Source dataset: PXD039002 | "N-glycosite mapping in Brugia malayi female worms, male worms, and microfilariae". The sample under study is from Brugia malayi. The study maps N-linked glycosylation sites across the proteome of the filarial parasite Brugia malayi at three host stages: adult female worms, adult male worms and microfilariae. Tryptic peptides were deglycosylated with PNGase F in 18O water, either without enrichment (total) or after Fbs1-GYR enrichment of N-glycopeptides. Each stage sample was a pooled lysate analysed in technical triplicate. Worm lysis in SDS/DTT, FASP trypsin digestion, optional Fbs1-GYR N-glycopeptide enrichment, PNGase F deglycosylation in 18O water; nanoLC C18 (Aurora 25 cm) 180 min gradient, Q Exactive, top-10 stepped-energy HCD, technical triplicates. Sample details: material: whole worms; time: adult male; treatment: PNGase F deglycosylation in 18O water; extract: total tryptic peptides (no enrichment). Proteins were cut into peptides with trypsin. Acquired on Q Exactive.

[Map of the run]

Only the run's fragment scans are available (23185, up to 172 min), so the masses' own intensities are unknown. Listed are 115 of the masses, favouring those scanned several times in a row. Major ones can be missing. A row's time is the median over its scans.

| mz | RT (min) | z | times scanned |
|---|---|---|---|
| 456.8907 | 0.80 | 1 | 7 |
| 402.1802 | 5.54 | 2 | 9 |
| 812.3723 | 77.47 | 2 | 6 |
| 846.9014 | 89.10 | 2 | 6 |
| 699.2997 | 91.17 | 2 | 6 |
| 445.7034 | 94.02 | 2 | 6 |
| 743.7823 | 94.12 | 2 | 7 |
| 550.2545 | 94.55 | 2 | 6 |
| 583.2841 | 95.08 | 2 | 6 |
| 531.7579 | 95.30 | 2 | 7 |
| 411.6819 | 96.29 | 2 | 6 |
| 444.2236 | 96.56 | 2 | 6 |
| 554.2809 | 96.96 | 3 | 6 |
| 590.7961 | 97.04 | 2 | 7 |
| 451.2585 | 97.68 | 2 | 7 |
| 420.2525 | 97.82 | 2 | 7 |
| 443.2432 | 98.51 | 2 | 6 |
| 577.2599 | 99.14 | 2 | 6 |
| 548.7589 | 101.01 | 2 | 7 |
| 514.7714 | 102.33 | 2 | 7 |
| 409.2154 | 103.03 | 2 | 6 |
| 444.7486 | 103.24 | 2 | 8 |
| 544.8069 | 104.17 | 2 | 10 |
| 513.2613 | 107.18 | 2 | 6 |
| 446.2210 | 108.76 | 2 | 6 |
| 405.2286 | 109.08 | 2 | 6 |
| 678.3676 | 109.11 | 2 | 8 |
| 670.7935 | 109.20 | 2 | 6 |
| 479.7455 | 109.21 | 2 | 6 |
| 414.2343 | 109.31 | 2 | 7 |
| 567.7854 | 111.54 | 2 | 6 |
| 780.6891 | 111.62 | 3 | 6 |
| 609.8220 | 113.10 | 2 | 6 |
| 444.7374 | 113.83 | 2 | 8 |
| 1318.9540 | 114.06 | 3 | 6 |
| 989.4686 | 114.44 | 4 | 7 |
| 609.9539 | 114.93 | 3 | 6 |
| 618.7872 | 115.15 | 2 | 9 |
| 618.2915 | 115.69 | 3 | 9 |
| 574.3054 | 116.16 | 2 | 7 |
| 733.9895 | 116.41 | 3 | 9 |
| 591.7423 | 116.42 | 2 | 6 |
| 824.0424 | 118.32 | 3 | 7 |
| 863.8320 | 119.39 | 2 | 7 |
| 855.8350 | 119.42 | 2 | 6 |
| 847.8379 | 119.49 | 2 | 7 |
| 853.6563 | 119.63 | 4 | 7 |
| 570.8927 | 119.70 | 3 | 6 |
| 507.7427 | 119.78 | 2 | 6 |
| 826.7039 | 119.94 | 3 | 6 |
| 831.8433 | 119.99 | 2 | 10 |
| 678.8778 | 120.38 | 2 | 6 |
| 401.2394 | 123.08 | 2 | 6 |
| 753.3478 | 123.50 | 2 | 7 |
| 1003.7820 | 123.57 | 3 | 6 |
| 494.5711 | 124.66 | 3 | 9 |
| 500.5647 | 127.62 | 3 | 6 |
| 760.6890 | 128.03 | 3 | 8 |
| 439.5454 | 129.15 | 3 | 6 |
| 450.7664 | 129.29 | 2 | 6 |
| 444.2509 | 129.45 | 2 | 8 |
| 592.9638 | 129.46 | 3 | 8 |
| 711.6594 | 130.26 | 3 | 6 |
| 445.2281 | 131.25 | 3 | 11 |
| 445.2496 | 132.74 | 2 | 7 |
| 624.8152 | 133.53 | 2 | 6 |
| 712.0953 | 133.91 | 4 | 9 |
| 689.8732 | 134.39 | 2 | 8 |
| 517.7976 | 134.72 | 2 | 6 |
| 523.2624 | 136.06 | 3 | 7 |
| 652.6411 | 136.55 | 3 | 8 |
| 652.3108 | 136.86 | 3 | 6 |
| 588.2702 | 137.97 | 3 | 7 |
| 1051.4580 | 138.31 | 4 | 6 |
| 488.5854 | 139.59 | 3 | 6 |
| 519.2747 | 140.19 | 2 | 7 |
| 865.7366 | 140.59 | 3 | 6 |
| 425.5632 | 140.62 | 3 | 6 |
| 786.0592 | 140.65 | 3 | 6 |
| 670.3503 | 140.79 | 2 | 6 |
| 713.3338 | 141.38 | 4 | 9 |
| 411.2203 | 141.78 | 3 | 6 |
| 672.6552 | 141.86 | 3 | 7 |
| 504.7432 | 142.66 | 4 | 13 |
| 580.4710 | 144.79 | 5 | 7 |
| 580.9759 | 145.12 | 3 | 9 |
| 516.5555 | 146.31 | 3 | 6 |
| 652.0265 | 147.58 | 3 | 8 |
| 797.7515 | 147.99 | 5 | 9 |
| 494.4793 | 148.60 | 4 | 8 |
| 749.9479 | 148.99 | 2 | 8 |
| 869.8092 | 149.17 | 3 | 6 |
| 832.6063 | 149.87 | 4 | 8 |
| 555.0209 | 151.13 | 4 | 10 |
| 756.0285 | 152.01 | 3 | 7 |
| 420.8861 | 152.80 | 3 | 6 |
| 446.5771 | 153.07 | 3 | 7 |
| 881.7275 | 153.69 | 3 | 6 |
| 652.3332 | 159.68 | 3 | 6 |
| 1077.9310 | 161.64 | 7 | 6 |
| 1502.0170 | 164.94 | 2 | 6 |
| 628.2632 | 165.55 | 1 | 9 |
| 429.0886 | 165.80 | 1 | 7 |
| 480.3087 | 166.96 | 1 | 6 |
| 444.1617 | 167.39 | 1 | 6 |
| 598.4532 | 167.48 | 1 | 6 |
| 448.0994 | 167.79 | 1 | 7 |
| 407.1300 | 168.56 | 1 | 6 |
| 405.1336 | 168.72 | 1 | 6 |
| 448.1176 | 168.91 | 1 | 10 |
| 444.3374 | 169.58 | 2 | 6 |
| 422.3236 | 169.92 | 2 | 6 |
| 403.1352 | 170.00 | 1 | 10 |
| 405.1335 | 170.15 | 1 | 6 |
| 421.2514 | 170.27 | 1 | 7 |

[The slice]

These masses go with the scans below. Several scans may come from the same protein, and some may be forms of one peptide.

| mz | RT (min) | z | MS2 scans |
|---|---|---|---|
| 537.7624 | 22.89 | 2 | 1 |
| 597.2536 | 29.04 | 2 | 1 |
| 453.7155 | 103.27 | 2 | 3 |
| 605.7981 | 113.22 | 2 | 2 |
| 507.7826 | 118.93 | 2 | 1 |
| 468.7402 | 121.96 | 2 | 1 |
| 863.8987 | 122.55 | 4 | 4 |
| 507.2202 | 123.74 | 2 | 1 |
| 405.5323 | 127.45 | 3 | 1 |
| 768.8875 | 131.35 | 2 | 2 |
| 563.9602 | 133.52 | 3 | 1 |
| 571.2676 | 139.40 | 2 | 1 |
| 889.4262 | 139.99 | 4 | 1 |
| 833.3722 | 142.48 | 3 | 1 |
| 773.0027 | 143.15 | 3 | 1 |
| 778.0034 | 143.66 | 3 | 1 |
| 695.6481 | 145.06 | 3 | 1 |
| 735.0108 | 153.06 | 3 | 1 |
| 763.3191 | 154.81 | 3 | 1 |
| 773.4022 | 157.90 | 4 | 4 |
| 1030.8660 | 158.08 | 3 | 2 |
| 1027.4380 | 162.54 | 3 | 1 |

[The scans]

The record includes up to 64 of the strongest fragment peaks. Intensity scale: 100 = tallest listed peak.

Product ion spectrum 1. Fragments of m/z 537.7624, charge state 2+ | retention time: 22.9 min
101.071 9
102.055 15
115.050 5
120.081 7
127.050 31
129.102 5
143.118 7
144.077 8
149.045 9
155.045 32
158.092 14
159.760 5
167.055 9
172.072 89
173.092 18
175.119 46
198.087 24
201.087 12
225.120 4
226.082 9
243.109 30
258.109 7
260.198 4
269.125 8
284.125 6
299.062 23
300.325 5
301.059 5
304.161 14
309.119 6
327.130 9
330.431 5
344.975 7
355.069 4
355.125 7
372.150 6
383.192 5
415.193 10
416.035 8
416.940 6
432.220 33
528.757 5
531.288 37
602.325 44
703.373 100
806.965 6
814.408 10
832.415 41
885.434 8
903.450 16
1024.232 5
Peaks accounted for: 175.119 -> y1, 304.161 -> y2, 432.220 -> y3, 531.288 -> y4, 602.325 -> y5, 703.373 -> y6, 832.415 -> y7, 903.450 -> y8, 172.072 -> b2, 243.109 -> b3, 372.150 -> b4, 158.092 -> y1-NH3, 415.193 -> y3-NH3, 814.408 -> y7-H2O, 885.434 -> y8-H2O, 155.045 -> b2-NH3, 226.082 -> b3-NH3, 355.125 -> b4-NH3, 144.077 -> a2, 528.757 -> precursor-H2O²⁺, 173.092 -> int. TA, 201.087 -> int. AE, 258.109 -> int. QE, 101.071 -> imm. Q, 102.055 -> imm. E
First choice: GNAETAVQER (prob. 0.99)

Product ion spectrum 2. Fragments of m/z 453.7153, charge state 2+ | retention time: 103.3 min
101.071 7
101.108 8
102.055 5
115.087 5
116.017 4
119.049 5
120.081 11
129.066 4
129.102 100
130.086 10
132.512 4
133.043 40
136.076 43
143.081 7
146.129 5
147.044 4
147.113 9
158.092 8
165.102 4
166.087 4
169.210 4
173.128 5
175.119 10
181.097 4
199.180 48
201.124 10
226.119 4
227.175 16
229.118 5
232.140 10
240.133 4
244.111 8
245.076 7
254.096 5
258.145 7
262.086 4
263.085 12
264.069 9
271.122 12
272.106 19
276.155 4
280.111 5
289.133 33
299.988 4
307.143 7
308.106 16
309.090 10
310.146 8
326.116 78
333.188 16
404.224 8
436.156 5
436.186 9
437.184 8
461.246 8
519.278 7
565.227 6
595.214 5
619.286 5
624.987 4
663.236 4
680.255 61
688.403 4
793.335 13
Peaks accounted for: 147.113 -> y1, 276.155 -> y2, 436.186 -> y3, 565.227 -> y4, 680.255 -> y5, 793.335 -> y6, 227.175 -> b2, 129.102 -> y1-H2O, 130.086 -> y1-NH3, 258.145 -> y2-H2O, 199.180 -> a2, 101.108 -> imm. K, 102.055 -> imm. E, 133.043 -> imm. C(cam)
First choice: LLDEC(cam)EK (prob. 0.99)

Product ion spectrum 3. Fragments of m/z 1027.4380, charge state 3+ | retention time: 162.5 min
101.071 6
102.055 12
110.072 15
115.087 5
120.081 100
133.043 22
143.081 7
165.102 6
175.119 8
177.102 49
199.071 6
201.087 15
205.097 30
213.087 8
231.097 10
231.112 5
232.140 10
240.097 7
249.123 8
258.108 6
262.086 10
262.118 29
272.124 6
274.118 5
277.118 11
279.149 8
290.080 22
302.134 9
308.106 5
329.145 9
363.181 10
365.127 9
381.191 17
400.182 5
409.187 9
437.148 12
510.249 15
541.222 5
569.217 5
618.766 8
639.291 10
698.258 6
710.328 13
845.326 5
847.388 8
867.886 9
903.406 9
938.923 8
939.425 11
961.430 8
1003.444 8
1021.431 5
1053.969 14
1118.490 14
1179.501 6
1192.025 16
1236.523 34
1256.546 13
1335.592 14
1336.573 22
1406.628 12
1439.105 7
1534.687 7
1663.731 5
Peaks accounted for: 175.119 -> y1, 232.140 -> y2, 363.181 -> y3, 510.249 -> y4, 639.291 -> y5, 710.328 -> y6, 847.388 -> y7, 961.430 -> y8, 1179.501 -> y10, 1236.523 -> y11, 618.766 -> y11²⁺, 1335.592 -> y12, 1406.628 -> y13, 1534.687 -> y14, 1663.731 -> y15, 867.886 -> y16²⁺, 903.406 -> y17²⁺, 938.923 -> y18²⁺, 1003.444 -> y19²⁺, 1053.969 -> y20²⁺, 1118.490 -> y21²⁺, 1192.025 -> y22²⁺, 1256.546 -> y23²⁺, 205.097 -> b2, 262.118 -> b3, 409.187 -> b4, 569.217 -> b5, 698.258 -> b6, 845.326 -> b7, 177.102 -> a2, 381.191 -> a4, 541.222 -> a5, 1021.431 -> precursor-H2O³⁺, 115.087 -> int. AA-CO, 143.081 -> int. AA, 201.087 -> int. EA, 213.087 -> int. ET-H2O, 231.097 -> int. ET, 240.097 -> int. EQ-H2O, 249.123 -> int. EF-CO, 258.108 -> int. EQ, 262.086 -> int. C(cam)E-CO, 272.124 -> int. EAA, 277.118 -> int. EF, 290.080 -> int. C(cam)E, 302.134 -> int. TEA, 308.106 -> int. FC(cam), 329.145 -> int. AEQ, 365.127 -> int. GFC(cam), 400.182 -> int. AAEQ, 437.148 -> int. FC(cam)E, 101.071 -> imm. Q, 102.055 -> imm. E, 110.072 -> imm. H, 120.081 -> imm. F, 133.043 -> imm. C(cam), 939.425 -> y18²⁺ isotope
First choice: GFGFC(cam)EFETEAAAEQAVGSMNHAEFMGR (prob. 0.99)

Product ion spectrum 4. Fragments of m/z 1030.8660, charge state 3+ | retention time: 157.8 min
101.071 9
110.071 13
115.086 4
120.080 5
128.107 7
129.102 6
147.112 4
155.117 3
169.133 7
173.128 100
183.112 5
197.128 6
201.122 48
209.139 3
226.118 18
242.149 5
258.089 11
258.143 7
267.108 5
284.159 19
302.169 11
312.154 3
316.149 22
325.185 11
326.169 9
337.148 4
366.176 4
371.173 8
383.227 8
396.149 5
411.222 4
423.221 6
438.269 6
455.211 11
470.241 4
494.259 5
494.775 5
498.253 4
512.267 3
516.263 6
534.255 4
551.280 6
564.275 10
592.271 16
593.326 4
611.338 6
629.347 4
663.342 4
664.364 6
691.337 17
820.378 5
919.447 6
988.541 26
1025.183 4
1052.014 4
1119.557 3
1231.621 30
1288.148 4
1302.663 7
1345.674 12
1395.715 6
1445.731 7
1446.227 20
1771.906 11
Peaks accounted for: 147.112 -> y1, 423.221 -> y3, 551.280 -> y4, 664.364 -> y5, 988.541 -> y8, 494.775 -> y8²⁺, 1231.621 -> y10, 1302.663 -> y11, 1771.906 -> y15, 1288.148 -> y22²⁺, 1345.674 -> y23²⁺, 1445.731 -> y25²⁺, 201.122 -> b2, 302.169 -> b3, 516.263 -> b5, 629.347 -> b6, 1052.014 -> b19²⁺, 129.102 -> y1-H2O, 258.143 -> y2-H2O, 534.255 -> y4-NH3, 183.112 -> b2-H2O, 284.159 -> b3-H2O, 383.227 -> b4-H2O, 498.253 -> b5-H2O, 611.338 -> b6-H2O, 173.128 -> a2, 1025.183 -> precursor-NH3³⁺, 169.133 -> int. PV-CO, 197.128 -> int. PV, 226.118 -> int. PQ, 242.149 -> int. IQ, 258.089 -> int. PC(cam), 267.108 -> int. EH, 316.149 -> int. TVD, 325.185 -> int. PQV, 326.169 -> int. DLP, 366.176 -> int. EHV, 371.173 -> int. PC(cam)I, 396.149 -> int. EEH, 438.269 -> int. PQVI, 455.211 -> int. PVEE, 470.241 -> int. VPC(cam)I, 592.271 -> int. PVEEH, 691.337 -> int. PVEEHV, 101.071 -> imm. Q, 110.071 -> imm. H, 120.080 -> imm. F, 1446.227 -> y25²⁺ isotope
First choice: TVTVDLPVEEHVPC(cam)IVANEPQVIQFEK (prob. 0.99)

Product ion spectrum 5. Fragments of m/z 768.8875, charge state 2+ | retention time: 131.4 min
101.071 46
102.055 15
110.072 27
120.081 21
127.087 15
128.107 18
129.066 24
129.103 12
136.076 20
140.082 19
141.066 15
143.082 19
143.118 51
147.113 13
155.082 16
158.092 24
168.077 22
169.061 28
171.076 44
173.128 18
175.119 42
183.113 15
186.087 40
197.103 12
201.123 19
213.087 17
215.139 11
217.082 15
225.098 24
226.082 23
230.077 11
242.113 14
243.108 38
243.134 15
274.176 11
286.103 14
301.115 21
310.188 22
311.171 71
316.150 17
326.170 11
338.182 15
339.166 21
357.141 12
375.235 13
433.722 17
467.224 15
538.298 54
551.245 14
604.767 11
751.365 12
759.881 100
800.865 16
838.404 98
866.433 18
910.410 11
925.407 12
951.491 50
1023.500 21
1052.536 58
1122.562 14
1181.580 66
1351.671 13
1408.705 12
Peaks accounted for: 175.119 -> y1, 375.235 -> y3, 538.298 -> y4, 838.404 -> y7, 951.491 -> y8, 1052.536 -> y9, 1181.580 -> y10, 1408.705 -> y13, 186.087 -> b2, 243.108 -> b3, 168.077 -> b2-H2O, 169.061 -> b2-NH3, 225.098 -> b3-H2O, 226.082 -> b3-NH3, 338.182 -> b4-H2O, 339.166 -> b4-NH3, 467.224 -> b5-H2O, 866.433 -> b9-H2O, 101.071 -> a1, 158.092 -> a2, 759.881 -> precursor-H2O²⁺, 173.128 -> int. SL-CO, 183.113 -> int. SL-H2O, 201.123 -> int. SL, 215.139 -> int. TI, 230.077 -> int. ND, 243.134 -> int. IE, 301.115 -> int. AND, 102.055 -> imm. E, 136.076 -> imm. Y
First choice: QGGIETIANDYSLR (prob. 0.99)

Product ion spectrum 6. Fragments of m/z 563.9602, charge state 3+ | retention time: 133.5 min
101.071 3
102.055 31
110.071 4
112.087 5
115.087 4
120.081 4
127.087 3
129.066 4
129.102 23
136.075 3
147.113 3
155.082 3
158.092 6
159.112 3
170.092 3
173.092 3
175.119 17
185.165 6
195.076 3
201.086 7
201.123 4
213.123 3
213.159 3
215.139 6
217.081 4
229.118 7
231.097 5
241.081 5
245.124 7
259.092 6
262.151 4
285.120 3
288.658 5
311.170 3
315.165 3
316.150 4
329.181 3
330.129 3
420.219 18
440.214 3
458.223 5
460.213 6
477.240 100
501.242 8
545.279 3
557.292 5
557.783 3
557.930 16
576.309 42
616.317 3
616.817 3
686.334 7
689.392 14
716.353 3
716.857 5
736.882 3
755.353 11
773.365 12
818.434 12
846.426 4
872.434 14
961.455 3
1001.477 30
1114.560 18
Peaks accounted for: 175.119 -> y1, 262.151 -> y2, 420.219 -> y4, 477.240 -> y5, 576.309 -> y6, 288.658 -> y6²⁺, 689.392 -> y7, 818.434 -> y8, 329.181 -> b3, 458.223 -> b4, 557.292 -> b5, 686.334 -> b6, 773.365 -> b7, 872.434 -> b8, 1001.477 -> b9, 501.242 -> b9²⁺, 1114.560 -> b10, 557.783 -> b10²⁺, 158.092 -> y1-NH3, 245.124 -> y2-NH3, 460.213 -> y5-NH3, 311.170 -> b3-H2O, 440.214 -> b4-H2O, 755.353 -> b7-H2O, 173.092 -> int. AE-CO, 185.165 -> int. LV-CO, 201.086 -> int. AE, 201.123 -> int. EV-CO, 213.159 -> int. LV, 217.081 -> int. ES, 229.118 -> int. EV, 231.097 -> int. EE-CO, 241.081 -> int. EE-H2O, 259.092 -> int. EE, 315.165 -> int. VGGT, 316.150 -> int. VES, 330.129 -> int. AEE, 102.055 -> imm. E, 112.087 -> imm. R-NH3
First choice: KAEEVESVELVGGTSR (prob. 0.99)

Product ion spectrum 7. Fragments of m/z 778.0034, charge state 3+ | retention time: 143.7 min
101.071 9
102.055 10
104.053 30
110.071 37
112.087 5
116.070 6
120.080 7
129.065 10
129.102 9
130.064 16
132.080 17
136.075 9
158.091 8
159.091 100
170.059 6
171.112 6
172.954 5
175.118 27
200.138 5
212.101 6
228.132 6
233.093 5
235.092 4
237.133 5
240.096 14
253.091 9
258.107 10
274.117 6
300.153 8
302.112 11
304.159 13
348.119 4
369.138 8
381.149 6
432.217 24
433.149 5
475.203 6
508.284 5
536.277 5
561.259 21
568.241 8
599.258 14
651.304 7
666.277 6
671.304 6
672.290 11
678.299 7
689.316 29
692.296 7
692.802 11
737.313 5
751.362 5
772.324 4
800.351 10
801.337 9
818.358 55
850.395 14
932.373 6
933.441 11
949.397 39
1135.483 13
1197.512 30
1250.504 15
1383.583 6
Peaks accounted for: 949.397 -> b8, 129.102 -> y1-H2O, 932.373 -> b8-NH3, 772.324 -> precursor-NH3³⁺, 101.071 -> imm. Q, 102.055 -> imm. E, 104.053 -> imm. M, 120.080 -> imm. F, 136.075 -> imm. Y
First choice: SQM(ox)ITQEDYDFITSYEMSK (prob. 0.45); alternatively SQMITQEDYDFITSYEM(ox)SK (prob. 0.15)

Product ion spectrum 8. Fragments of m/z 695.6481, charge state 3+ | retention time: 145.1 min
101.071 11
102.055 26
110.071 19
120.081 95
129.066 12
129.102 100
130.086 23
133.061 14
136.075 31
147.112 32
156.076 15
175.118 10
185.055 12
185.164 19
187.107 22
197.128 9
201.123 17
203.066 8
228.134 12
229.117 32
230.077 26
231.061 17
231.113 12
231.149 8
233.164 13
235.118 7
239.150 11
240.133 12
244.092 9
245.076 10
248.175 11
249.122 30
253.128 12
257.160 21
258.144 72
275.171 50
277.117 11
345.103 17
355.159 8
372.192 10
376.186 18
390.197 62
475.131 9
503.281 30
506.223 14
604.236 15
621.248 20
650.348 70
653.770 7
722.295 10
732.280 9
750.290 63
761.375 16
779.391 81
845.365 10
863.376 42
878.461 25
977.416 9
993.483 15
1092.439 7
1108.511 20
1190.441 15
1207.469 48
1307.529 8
Peaks accounted for: 147.112 -> y1, 275.171 -> y2, 390.197 -> y3, 503.281 -> y4, 650.348 -> y5, 779.391 -> y6, 878.461 -> y7, 993.483 -> y8, 1108.511 -> y9, 506.223 -> b4, 621.248 -> b5, 750.290 -> b6, 863.376 -> b7, 977.416 -> b8, 1092.439 -> b9, 1207.469 -> b10, 604.236 -> b10²⁺, 653.770 -> b11²⁺, 129.102 -> y1-H2O, 130.086 -> y1-NH3, 257.160 -> y2-H2O, 258.144 -> y2-NH3, 761.375 -> y6-H2O, 732.280 -> b6-H2O, 845.365 -> b7-H2O, 1190.441 -> b10-NH3, 248.175 -> a2, 722.295 -> a6, 201.123 -> int. VE-CO, 203.066 -> int. DD-CO, 228.134 -> int. LN, 229.117 -> int. VE, 230.077 -> int. ND, 231.061 -> int. DD, 244.092 -> int. DQ, 245.076 -> int. DE, 249.122 -> int. EF-CO, 277.117 -> int. EF, 345.103 -> int. NDD, 376.186 -> int. VEF, 475.131 -> int. DDDE, 101.071 -> imm. Q, 102.055 -> imm. E, 120.081 -> imm. F
First choice: KFDDDELNDDVEFLDQK (prob. 0.99)

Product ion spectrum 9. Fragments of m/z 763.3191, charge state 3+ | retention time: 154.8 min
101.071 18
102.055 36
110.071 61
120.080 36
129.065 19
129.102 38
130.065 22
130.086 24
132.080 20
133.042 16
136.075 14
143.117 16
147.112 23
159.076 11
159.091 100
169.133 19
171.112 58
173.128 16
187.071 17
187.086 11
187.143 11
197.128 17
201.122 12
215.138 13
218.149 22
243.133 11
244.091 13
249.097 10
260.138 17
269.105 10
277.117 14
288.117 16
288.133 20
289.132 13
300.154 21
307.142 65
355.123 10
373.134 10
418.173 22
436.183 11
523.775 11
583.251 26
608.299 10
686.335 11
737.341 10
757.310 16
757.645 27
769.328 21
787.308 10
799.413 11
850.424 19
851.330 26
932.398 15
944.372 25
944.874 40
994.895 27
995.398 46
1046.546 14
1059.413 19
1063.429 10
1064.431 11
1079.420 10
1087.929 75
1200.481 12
Peaks accounted for: 147.112 -> y1, 307.142 -> y2, 436.183 -> y3, 583.251 -> y4, 769.328 -> y5, 932.398 -> y6, 1063.429 -> y7, 1200.481 -> y8, 851.330 -> y12²⁺, 944.372 -> y13²⁺, 994.895 -> y14²⁺, 1059.413 -> y15²⁺, 1087.929 -> y16²⁺, 171.112 -> b2, 300.154 -> b3, 129.102 -> y1-H2O, 130.086 -> y1-NH3, 289.132 -> y2-H2O, 418.173 -> y3-H2O, 1079.420 -> y16-NH3²⁺, 143.117 -> a2, 757.310 -> precursor-H2O³⁺, 757.645 -> precursor-NH3³⁺, 159.076 -> int. GE-CO, 187.071 -> int. GE, 260.138 -> int. TW-CO, 269.105 -> int. HM, 277.117 -> int. FE, 288.117 -> int. GET, 288.133 -> int. TW, 355.123 -> int. DEQ-H2O, 373.134 -> int. DEQ, 101.071 -> imm. Q, 102.055 -> imm. E, 110.071 -> imm. H, 120.080 -> imm. F, 133.042 -> imm. C(cam), 136.075 -> imm. Y, 159.091 -> imm. W, 944.874 -> y13²⁺ isotope, 995.398 -> y14²⁺ isotope, 1064.431 -> y7 isotope
First choice: IGETWEDEQHMYWFEC(cam)K (prob. 0.99)

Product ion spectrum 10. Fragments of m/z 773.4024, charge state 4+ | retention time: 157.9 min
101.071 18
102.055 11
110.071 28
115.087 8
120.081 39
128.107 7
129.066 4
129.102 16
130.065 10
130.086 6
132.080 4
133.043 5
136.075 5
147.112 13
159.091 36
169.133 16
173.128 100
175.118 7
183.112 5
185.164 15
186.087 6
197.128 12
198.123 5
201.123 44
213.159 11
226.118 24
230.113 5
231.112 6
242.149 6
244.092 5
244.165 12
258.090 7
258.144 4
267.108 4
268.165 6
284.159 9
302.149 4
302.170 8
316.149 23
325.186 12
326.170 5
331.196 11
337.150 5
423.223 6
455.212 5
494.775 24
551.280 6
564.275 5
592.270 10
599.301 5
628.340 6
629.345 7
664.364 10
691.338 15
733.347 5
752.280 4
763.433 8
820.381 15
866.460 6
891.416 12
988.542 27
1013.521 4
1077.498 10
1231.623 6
Same neutral mass as scan 4, at another charge and at about the same time. Shared peaks include scan 4's b6, y1, y3, y4, y5, y8, y8²⁺ and y10.
Peaks accounted for: 147.112 -> y1, 423.223 -> y3, 551.280 -> y4, 664.364 -> y5, 763.433 -> y6, 988.542 -> y8, 494.775 -> y8²⁺, 1231.623 -> y10, 201.123 -> b2, 302.170 -> b3, 629.345 -> b6, 129.102 -> y1-H2O, 130.086 -> y1-NH3, 258.144 -> y2-H2O, 183.112 -> b2-H2O, 284.159 -> b3-H2O, 173.128 -> a2, 169.133 -> int. PV-CO, 185.164 -> int. IV-CO, 186.087 -> int. AN, 197.128 -> int. PV, 198.123 -> int. PQ-CO, 213.159 -> int. IV, 226.118 -> int. PQ, 242.149 -> int. IQ, 244.092 -> int. NE, 258.090 -> int. PC(cam), 267.108 -> int. EH, 316.149 -> int. TVD, 325.186 -> int. PQV, 326.170 -> int. DLP, 455.212 -> int. PVEE, 592.270 -> int. PVEEH, 691.338 -> int. PVEEHV, 101.071 -> imm. Q, 102.055 -> imm. E, 110.071 -> imm. H, 120.081 -> imm. F, 133.043 -> imm. C(cam)
First choice: TVTVDLPVEEHVPC(cam)IVANEPQVIQFEK (prob. 0.90)

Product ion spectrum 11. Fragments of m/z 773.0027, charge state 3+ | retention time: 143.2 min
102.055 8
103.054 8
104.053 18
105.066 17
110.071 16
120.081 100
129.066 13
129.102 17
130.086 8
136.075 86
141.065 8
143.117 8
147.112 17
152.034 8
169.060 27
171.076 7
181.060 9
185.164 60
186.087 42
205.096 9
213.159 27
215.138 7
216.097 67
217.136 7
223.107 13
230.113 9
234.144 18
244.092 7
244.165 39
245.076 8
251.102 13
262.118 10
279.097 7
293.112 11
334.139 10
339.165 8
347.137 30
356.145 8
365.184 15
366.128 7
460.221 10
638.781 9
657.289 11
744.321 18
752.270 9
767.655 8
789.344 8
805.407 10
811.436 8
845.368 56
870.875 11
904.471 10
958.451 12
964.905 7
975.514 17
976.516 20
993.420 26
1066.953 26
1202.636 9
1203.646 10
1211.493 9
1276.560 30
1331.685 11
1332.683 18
Peaks accounted for: 147.112 -> y1, 234.144 -> y2, 365.184 -> y3, 657.289 -> y5, 744.321 -> y6, 845.368 -> y7, 958.451 -> y8, 216.097 -> b2, 347.137 -> b3, 460.221 -> b4, 129.102 -> y1-H2O, 130.086 -> y1-NH3, 102.055 -> imm. E, 104.053 -> imm. M, 120.081 -> imm. F, 136.075 -> imm. Y
First choice: SQMITQ(deam)EDYDFITSYEMSK (prob. 0.55); alternatively SQMITQEDYDFITSYEMSK via the M+1 peak (prob. 0.35)

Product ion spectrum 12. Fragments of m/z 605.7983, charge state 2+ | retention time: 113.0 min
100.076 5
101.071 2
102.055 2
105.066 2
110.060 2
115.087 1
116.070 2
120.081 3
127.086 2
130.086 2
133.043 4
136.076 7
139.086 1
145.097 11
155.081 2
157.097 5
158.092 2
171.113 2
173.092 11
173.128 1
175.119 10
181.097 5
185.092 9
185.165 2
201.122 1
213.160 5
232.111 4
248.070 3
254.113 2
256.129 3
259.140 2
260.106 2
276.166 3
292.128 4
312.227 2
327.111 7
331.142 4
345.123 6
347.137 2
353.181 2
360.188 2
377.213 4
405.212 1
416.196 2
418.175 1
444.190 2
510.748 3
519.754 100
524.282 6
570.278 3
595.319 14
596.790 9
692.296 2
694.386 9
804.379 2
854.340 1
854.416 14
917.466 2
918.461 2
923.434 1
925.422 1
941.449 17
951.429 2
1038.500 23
Peaks accounted for: 175.119 -> y1, 276.166 -> y2, 377.213 -> y3, 524.282 -> y4, 595.319 -> y5, 694.386 -> y6, 854.416 -> y7, 941.449 -> y8, 1038.500 -> y9, 519.754 -> y9²⁺, 570.278 -> y10²⁺, 173.092 -> b2, 158.092 -> y1-NH3, 259.140 -> y2-NH3, 360.188 -> y3-NH3, 923.434 -> y8-H2O, 510.748 -> y9-H2O²⁺, 155.081 -> b2-H2O, 145.097 -> a2, 596.790 -> precursor-H2O²⁺, 157.097 -> int. PS-CO, 171.113 -> int. VA, 185.092 -> int. PS, 232.111 -> int. C(cam)V-CO, 248.070 -> int. SC(cam), 260.106 -> int. C(cam)V, 327.111 -> int. PSC(cam)-H2O, 331.142 -> int. C(cam)VA, 345.123 -> int. PSC(cam), 347.137 -> int. SC(cam)V, 418.175 -> int. SC(cam)VA, 444.190 -> int. PSC(cam)V, 120.081 -> imm. F, 133.043 -> imm. C(cam)
First choice: ATPSC(cam)VAFTTR (prob. 0.99)

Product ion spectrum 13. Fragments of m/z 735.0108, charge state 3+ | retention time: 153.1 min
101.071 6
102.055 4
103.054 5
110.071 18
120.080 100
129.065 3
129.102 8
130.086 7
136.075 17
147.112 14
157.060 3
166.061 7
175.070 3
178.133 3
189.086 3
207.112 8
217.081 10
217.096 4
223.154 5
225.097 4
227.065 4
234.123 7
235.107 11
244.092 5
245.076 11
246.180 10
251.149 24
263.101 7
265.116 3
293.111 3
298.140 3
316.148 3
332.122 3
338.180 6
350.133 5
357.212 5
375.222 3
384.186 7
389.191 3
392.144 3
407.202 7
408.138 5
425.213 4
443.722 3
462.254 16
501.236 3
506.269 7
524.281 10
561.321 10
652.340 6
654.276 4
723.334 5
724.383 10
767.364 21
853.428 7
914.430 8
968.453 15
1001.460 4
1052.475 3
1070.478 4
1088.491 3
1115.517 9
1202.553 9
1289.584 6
Peaks accounted for: 147.112 -> y1, 246.180 -> y2, 375.222 -> y3, 462.254 -> y4, 561.321 -> y5, 724.383 -> y6, 853.428 -> y7, 968.453 -> y8, 1115.517 -> y9, 1202.553 -> y10, 1289.584 -> y11, 251.149 -> b2, 338.180 -> b3, 425.213 -> b4, 524.281 -> b5, 652.340 -> b6, 767.364 -> b7, 384.186 -> b7²⁺, 914.430 -> b8, 1001.460 -> b9, 501.236 -> b9²⁺, 1088.491 -> b10, 129.102 -> y1-H2O, 130.086 -> y1-NH3, 357.212 -> y3-H2O, 407.202 -> b4-H2O, 506.269 -> b5-H2O, 1070.478 -> b10-H2O, 223.154 -> a2, 157.060 -> int. SS-H2O, 175.070 -> int. SS, 189.086 -> int. SE-CO, 207.112 -> int. FS-CO, 217.081 -> int. SE, 217.096 -> int. FS-H2O, 225.097 -> int. HS, 227.065 -> int. DE-H2O, 235.107 -> int. FS, 244.092 -> int. QD, 245.076 -> int. DE, 263.101 -> int. DF, 265.116 -> int. EY-CO, 293.111 -> int. EY, 298.140 -> int. VSE-H2O, 316.148 -> int. VSE, 332.122 -> int. DFS-H2O, 350.133 -> int. DFS, 392.144 -> int. FDE, 408.138 -> int. DEY, 101.071 -> imm. Q, 102.055 -> imm. E, 110.071 -> imm. H, 120.080 -> imm. F, 136.075 -> imm. Y
First choice: LHSSVQDFSSFDEYVSEVK (prob. 0.99)

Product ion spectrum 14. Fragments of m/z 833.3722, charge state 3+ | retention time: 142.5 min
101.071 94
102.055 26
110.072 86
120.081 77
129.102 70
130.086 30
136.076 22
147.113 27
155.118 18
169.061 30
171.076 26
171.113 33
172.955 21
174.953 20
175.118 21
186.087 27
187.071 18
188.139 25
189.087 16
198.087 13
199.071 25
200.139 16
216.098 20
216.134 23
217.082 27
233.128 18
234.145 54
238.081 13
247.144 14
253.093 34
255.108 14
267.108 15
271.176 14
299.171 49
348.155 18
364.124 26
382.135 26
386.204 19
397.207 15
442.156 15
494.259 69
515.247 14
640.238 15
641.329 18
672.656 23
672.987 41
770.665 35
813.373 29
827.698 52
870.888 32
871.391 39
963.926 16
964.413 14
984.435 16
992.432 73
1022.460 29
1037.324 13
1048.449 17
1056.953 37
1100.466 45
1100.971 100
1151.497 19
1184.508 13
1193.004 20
Peaks accounted for: 147.113 -> y1, 234.145 -> y2, 397.207 -> y3, 494.259 -> y4, 641.329 -> y5, 1022.460 -> y8, 1151.497 -> y9, 813.373 -> y13²⁺, 870.888 -> y14²⁺, 963.926 -> y16²⁺, 992.432 -> y17²⁺, 1056.953 -> y18²⁺, 1100.466 -> y19²⁺, 1193.004 -> y21²⁺, 171.113 -> b2, 299.171 -> b3, 386.204 -> b4, 515.247 -> b5, 129.102 -> y1-H2O, 130.086 -> y1-NH3, 216.134 -> y2-H2O, 1048.449 -> y18-NH3²⁺, 271.176 -> a3, 827.698 -> precursor-NH3³⁺, 169.061 -> int. EG-H2O, 186.087 -> int. GQ, 187.071 -> int. EG, 189.087 -> int. SE-CO, 198.087 -> int. QS-H2O, 199.071 -> int. SE-H2O, 216.098 -> int. QS, 217.082 -> int. SE, 247.144 -> int. VF, 253.093 -> int. HD, 267.108 -> int. EH, 348.155 -> int. PYS, 364.124 -> int. EHD-H2O, 382.135 -> int. EHD, 101.071 -> imm. Q, 102.055 -> imm. E, 110.072 -> imm. H, 120.081 -> imm. F, 136.076 -> imm. Y, 871.391 -> y14²⁺ isotope, 1100.971 -> y19²⁺ isotope
First choice: IGQSEGGEN(deam)DVFIEHDEFPYSK (prob. 0.98)

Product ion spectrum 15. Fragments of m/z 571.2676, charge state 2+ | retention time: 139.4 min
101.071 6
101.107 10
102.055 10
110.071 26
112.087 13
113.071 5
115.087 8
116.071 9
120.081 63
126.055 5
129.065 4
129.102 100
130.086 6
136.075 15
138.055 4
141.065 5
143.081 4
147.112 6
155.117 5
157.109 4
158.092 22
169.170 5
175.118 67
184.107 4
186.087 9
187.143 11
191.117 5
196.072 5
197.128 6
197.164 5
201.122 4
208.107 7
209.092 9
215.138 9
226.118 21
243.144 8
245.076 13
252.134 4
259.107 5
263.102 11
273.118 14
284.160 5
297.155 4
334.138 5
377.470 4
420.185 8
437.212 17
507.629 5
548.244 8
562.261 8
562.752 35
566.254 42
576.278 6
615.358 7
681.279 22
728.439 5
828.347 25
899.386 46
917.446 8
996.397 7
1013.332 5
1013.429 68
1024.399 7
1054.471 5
Peaks accounted for: 175.118 -> y1, 437.212 -> y3, 566.254 -> y4, 681.279 -> y5, 828.347 -> y6, 899.386 -> y7, 1013.429 -> y8, 243.144 -> b2, 576.278 -> b5, 157.109 -> y1-H2O, 158.092 -> y1-NH3, 273.118 -> y2-NH3, 420.185 -> y3-NH3, 548.244 -> y4-H2O, 996.397 -> y8-NH3, 226.118 -> b2-NH3, 297.155 -> b3-NH3, 101.107 -> a1, 562.261 -> precursor-H2O²⁺, 562.752 -> precursor-NH3²⁺, 186.087 -> int. NA, 245.076 -> int. DE, 263.102 -> int. FD, 334.138 -> int. AFD, 102.055 -> imm. E, 112.087 -> imm. R-NH3, 120.081 -> imm. F
First choice: KNAFDEFDR (prob. 0.99)

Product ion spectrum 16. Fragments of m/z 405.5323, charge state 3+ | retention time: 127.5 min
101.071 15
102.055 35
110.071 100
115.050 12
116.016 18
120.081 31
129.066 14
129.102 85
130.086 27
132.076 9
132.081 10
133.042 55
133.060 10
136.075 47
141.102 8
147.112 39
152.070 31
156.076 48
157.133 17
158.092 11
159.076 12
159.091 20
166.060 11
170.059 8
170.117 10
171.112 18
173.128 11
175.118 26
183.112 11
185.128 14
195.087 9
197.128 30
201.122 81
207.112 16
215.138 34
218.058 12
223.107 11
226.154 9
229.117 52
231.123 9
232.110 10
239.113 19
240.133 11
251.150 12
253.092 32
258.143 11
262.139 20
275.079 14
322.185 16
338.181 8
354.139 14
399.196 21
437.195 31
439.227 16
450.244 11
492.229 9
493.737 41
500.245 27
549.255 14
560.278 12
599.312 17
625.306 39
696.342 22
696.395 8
Peaks accounted for: 147.112 -> y1, 262.139 -> y2, 399.196 -> y3, 500.245 -> y4, 599.312 -> y5, 437.195 -> y8²⁺, 493.737 -> y9²⁺, 229.117 -> b2, 129.102 -> y1-H2O, 130.086 -> y1-NH3, 549.255 -> y10-H2O²⁺, 201.122 -> a2, 275.079 -> int. GGC(cam), 338.181 -> int. VTH, 354.139 -> int. THD, 102.055 -> imm. E, 110.071 -> imm. H, 133.042 -> imm. C(cam)
First choice: VEIGGC(cam)VTHDK (prob. 0.99)

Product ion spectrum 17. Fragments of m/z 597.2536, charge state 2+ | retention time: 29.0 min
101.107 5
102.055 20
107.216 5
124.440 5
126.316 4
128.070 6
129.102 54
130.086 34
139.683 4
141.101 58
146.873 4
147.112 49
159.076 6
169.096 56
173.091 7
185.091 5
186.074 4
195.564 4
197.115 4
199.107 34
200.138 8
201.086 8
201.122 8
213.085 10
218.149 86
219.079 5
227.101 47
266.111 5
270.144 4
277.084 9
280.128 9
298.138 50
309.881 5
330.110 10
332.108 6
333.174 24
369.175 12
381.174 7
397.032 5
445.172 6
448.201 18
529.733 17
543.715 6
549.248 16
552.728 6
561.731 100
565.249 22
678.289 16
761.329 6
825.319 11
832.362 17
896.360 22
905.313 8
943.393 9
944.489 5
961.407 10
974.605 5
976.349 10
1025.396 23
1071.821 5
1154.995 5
Peaks accounted for: 147.112 -> y1, 218.149 -> y2, 333.174 -> y3, 448.201 -> y4, 549.248 -> y5, 678.289 -> y6, 825.319 -> y7, 896.360 -> y8, 1025.396 -> y9, 561.731 -> y10²⁺, 169.096 -> b2, 298.138 -> b3, 369.175 -> b4, 976.349 -> b9, 129.102 -> y1-H2O, 130.086 -> y1-NH3, 200.138 -> y2-H2O, 201.122 -> y2-NH3, 761.329 -> y7-CH4SO, 832.362 -> y8-CH4SO, 961.407 -> y9-CH4SO, 529.733 -> y10-CH4SO²⁺, 552.728 -> y10-H2O²⁺, 280.128 -> b3-H2O, 141.101 -> a2, 270.144 -> a3, 565.249 -> precursor-CH4SO²⁺, 173.091 -> int. EA-CO, 199.107 -> int. PE-CO, 201.086 -> int. EA, 219.079 -> int. AM(ox), 227.101 -> int. PE, 277.084 -> int. M(ox)E, 332.108 -> int. TDD, 445.172 -> int. PEAM(ox), 101.107 -> imm. K, 102.055 -> imm. E
First choice: APEAM(ox)ETDDAK (prob. 0.99)

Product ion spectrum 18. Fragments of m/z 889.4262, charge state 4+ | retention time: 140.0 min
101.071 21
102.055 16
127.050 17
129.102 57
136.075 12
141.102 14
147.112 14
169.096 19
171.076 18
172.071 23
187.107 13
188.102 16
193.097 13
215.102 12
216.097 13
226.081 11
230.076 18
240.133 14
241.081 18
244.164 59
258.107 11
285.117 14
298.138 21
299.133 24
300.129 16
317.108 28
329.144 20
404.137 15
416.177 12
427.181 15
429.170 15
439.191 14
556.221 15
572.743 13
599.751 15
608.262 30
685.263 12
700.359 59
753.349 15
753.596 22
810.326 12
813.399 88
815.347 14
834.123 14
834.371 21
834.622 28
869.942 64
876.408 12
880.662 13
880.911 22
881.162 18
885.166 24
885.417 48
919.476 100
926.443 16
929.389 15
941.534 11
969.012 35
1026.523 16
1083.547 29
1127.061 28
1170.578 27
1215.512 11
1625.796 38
Peaks accounted for: 147.112 -> y1, 244.164 -> y2, 700.359 -> y7, 941.534 -> y9, 1625.796 -> y15, 813.399 -> y15²⁺, 869.942 -> y16²⁺, 919.476 -> y17²⁺, 969.012 -> y18²⁺, 1026.523 -> y19²⁺, 1083.547 -> y20²⁺, 1127.061 -> y21²⁺, 1170.578 -> y22²⁺, 172.071 -> b2, 300.129 -> b3, 429.170 -> b4, 815.347 -> b7, 929.389 -> b8, 572.743 -> b10²⁺, 1215.512 -> b11, 608.262 -> b11²⁺, 129.102 -> y1-H2O, 599.751 -> b11-NH3²⁺, 885.166 -> precursor-NH3⁴⁺, 141.102 -> int. PA-CO, 169.096 -> int. PA, 187.107 -> int. DV-CO, 188.102 -> int. NT-CO, 215.102 -> int. DV, 216.097 -> int. NT, 230.076 -> int. ND, 258.107 -> int. QE, 298.138 -> int. PAE, 299.133 -> int. PNS, 317.108 -> int. SND, 329.144 -> int. NDV, 404.137 -> int. SSND, 416.177 -> int. SNDV, 427.181 -> int. PAEE, 556.221 -> int. PAEEE, 685.263 -> int. PAEEEE, 101.071 -> imm. Q, 102.055 -> imm. E, 885.417 -> precursor-NH3⁴⁺ isotope
First choice: GNQEKEENTNASSNDVVLPAEEEEKLPNSSAPK (prob. 0.99)

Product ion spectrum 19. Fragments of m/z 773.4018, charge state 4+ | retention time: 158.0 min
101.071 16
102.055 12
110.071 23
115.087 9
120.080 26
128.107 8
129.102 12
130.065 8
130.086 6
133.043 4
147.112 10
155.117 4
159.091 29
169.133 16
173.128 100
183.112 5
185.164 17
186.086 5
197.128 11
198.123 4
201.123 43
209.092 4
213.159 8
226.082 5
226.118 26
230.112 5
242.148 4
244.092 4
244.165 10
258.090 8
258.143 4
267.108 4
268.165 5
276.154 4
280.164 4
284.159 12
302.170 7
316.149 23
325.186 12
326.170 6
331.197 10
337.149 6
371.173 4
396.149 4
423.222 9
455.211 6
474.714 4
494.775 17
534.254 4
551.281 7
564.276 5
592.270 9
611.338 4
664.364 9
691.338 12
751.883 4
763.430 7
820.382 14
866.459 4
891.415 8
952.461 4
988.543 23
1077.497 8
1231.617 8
The same neutral mass as scan 4, in a different charge state and at about the same time. The peaks in common include scan 4's b3, y1, y3, y4, y5, y8, y8²⁺ and y10.
Peaks accounted for: 147.112 -> y1, 276.154 -> y2, 423.222 -> y3, 551.281 -> y4, 664.364 -> y5, 763.430 -> y6, 988.543 -> y8, 494.775 -> y8²⁺, 1231.617 -> y10, 201.123 -> b2, 302.170 -> b3, 129.102 -> y1-H2O, 130.086 -> y1-NH3, 258.143 -> y2-H2O, 534.254 -> y4-NH3, 183.112 -> b2-H2O, 284.159 -> b3-H2O, 611.338 -> b6-H2O, 173.128 -> a2, 169.133 -> int. PV-CO, 185.164 -> int. IV-CO, 186.086 -> int. AN, 197.128 -> int. PV, 198.123 -> int. PQ-CO, 213.159 -> int. IV, 226.082 -> int. NE-H2O, 226.118 -> int. PQ, 242.148 -> int. IQ, 244.092 -> int. NE, 258.090 -> int. PC(cam), 267.108 -> int. EH, 316.149 -> int. TVD, 325.186 -> int. PQV, 326.170 -> int. DLP, 371.173 -> int. PC(cam)I, 396.149 -> int. EEH, 455.211 -> int. PVEE, 592.270 -> int. PVEEH, 691.338 -> int. PVEEHV, 101.071 -> imm. Q, 102.055 -> imm. E, 110.071 -> imm. H, 120.080 -> imm. F, 133.043 -> imm. C(cam)
First choice: TVTVDLPVEEHVPC(cam)IVANEPQVIQFEK (prob. 0.90)

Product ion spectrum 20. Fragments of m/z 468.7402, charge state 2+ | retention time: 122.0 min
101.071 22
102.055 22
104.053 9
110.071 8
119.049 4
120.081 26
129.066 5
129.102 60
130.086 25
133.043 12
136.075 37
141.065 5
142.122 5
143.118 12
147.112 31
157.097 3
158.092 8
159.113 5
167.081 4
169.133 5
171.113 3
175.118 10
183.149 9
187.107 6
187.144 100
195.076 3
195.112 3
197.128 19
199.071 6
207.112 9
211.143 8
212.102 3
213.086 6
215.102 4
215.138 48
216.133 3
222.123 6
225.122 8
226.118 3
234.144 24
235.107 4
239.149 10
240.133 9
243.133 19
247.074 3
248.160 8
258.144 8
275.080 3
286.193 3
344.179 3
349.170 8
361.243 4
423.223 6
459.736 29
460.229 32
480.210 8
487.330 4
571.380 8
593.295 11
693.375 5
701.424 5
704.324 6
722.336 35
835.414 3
Peaks accounted for: 147.112 -> y1, 234.144 -> y2, 349.170 -> y3, 480.210 -> y4, 593.295 -> y5, 722.336 -> y6, 835.414 -> y7, 215.138 -> b2, 344.179 -> b3, 129.102 -> y1-H2O, 130.086 -> y1-NH3, 216.133 -> y2-H2O, 704.324 -> y6-H2O, 197.128 -> b2-H2O, 187.144 -> a2, 459.736 -> precursor-H2O²⁺, 460.229 -> precursor-NH3²⁺, 225.122 -> int. LE-H2O, 243.133 -> int. LE, 247.074 -> int. MD, 102.055 -> imm. E, 104.053 -> imm. M
First choice: TLELMDSK (prob. 0.99)

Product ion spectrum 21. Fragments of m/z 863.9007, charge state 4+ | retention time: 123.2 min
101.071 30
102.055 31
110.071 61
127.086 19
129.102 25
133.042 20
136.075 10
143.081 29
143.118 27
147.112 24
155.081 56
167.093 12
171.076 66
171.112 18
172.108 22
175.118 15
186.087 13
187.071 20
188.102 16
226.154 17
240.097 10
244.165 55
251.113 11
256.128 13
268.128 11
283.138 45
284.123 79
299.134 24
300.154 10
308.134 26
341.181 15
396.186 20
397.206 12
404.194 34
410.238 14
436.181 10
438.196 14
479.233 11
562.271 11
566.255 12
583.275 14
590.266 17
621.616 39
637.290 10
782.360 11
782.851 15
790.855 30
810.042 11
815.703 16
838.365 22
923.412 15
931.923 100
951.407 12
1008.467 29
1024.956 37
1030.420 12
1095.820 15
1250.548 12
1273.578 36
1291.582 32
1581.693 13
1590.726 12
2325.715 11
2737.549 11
Peaks accounted for: -
First choice: unidentified

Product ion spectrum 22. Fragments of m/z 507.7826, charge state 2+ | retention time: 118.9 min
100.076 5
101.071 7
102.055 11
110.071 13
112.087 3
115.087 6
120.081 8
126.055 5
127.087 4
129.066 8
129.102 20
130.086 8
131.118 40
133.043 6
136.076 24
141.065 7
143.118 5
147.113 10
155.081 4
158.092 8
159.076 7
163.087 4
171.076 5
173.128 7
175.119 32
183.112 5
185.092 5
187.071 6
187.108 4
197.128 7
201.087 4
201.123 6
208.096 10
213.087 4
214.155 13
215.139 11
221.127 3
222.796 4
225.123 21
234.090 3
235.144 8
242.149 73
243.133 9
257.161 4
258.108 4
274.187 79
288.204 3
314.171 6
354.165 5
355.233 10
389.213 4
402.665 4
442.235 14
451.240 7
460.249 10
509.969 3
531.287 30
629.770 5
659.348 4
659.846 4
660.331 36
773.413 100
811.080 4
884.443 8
Peaks accounted for: 175.119 -> y1, 274.187 -> y2, 389.213 -> y3, 460.249 -> y4, 531.287 -> y5, 660.331 -> y6, 773.413 -> y7, 451.240 -> y8²⁺, 242.149 -> b2, 355.233 -> b3, 158.092 -> y1-NH3, 257.161 -> y2-NH3, 442.235 -> y4-H2O, 884.443 -> y8-NH3, 225.123 -> b2-NH3, 214.155 -> a2, 159.076 -> int. AD-CO, 187.071 -> int. AD, 201.087 -> int. EA, 215.139 -> int. LE-CO, 243.133 -> int. LE, 258.108 -> int. AAD, 314.171 -> int. LEA, 101.071 -> imm. Q, 102.055 -> imm. E, 112.087 -> imm. R-NH3
First choice: LQLEAADVR (prob. 0.99)

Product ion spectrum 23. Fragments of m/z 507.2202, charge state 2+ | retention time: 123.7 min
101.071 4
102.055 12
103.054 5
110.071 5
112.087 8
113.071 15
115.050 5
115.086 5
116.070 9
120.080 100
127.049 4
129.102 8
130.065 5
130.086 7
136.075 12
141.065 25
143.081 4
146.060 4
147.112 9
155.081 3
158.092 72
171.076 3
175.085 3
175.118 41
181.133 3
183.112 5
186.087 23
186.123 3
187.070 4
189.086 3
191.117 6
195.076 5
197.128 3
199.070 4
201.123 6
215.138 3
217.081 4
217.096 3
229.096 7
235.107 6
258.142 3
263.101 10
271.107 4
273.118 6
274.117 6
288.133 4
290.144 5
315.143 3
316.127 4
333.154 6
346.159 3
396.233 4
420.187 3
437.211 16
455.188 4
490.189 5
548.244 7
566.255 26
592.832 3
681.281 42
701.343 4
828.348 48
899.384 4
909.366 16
Against scan 15, this peptide measures about 128.09 Da lighter. The peaks in common include that scan's y1, y3, y4, y5, y6 and y7.
Peaks accounted for: 175.118 -> y1, 290.144 -> y2, 437.211 -> y3, 566.255 -> y4, 681.281 -> y5, 828.348 -> y6, 899.384 -> y7, 186.087 -> b2, 333.154 -> b3, 273.118 -> y2-NH3, 420.187 -> y3-NH3, 548.244 -> y4-H2O, 315.143 -> b3-H2O, 316.127 -> b3-NH3, 158.092 -> a2, 235.107 -> int. FD-CO, 263.101 -> int. FD, 102.055 -> imm. E, 112.087 -> imm. R-NH3, 120.080 -> imm. F
First choice: NAFDEFDR (prob. 0.99)

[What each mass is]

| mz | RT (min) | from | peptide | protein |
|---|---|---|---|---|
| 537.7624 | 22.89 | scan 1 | GNAETAVQER | Bm9692 (A0A4E9FRL0) |
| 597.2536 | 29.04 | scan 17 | APEAM(ox)ETDDAK | bma-hsp-110 |
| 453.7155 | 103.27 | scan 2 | LLDEC(cam)EK | bma-hsp-110 |
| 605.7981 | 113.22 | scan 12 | ATPSC(cam)VAFTTR | bma-hsp-110 |
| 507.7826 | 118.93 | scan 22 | LQLEAADVR | bma-vha-15 |
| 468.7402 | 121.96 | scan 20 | TLELMDSK | bma-vha-15 |
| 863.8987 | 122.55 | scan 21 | unknown | - |
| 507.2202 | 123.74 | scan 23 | NAFDEFDR | bma-hsp-110 |
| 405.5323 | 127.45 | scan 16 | VEIGGC(cam)VTHDK | Abnormal cell migration protein 18-like fibronectin type I domain-containing protein (A0A4E9FDG0) |
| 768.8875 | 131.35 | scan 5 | QGGIETIANDYSLR | bma-hsp-110 |
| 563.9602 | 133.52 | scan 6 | KAEEVESVELVGGTSR | bma-hsp-110 |
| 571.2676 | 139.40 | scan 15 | KNAFDEFDR | bma-hsp-110 |
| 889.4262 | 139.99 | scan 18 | GNQEKEENTNASSNDVVLPAEEEEKLPNSSAPK | bma-hsp-110 |
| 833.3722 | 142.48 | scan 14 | IGQSEGGEN(deam)DVFIEHDEFPYSK | bma-hsp-110 |
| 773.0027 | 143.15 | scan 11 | SQMITQ(deam)EDYDFITSYEMSK (uncertain) | bma-vha-15 |
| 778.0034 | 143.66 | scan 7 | SQM(ox)ITQEDYDFITSYEMSK (only a guess) | bma-vha-15, if the peptide is right |
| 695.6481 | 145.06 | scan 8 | KFDDDELNDDVEFLDQK | bma-vha-15 |
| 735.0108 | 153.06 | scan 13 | LHSSVQDFSSFDEYVSEVK | bma-vha-15 |
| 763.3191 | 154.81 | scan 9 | IGETWEDEQHMYWFEC(cam)K | Abnormal cell migration protein 18-like fibronectin type I domain-containing protein (A0A4E9FDG0) |
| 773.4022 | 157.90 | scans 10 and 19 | TVTVDLPVEEHVPC(cam)IVANEPQVIQFEK | bma-hsp-110 |
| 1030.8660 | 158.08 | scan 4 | TVTVDLPVEEHVPC(cam)IVANEPQVIQFEK | bma-hsp-110 |
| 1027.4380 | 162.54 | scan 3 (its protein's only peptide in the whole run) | GFGFC(cam)EFETEAAAEQAVGSMNHAEFMGR | bm-rbp-1 (rests on one peptide) |

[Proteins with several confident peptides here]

- Scans 2, 4, 5, 6, 10, 12, 14, 15, 17, 18, 19 and 23: 10 peptides of BMA-HSP-110 (bma-hsp-110, A0A0K0IYH1). These scans cover residues 20-44, 268-274, 333-348, 411-432, 515-558, 561-587 and 681-689 of its 817 residues.
- Scans 8, 11, 13, 20 and 22: 5 peptides of V-type proton ATPase subunit H (bma-vha-15, A0A0K0JKD9). These scans cover residues 25-33, 45-63 and 305-348 of its 469 residues. Scan 7 may belong here too.
- Scans 9 and 16: 2 peptides of Abnormal cell migration protein 18-like fibronectin type I domain-containing protein (Bm4014, A0A4E9FDG0). These scans cover residues 120-136 and 144-154 of its 371 residues.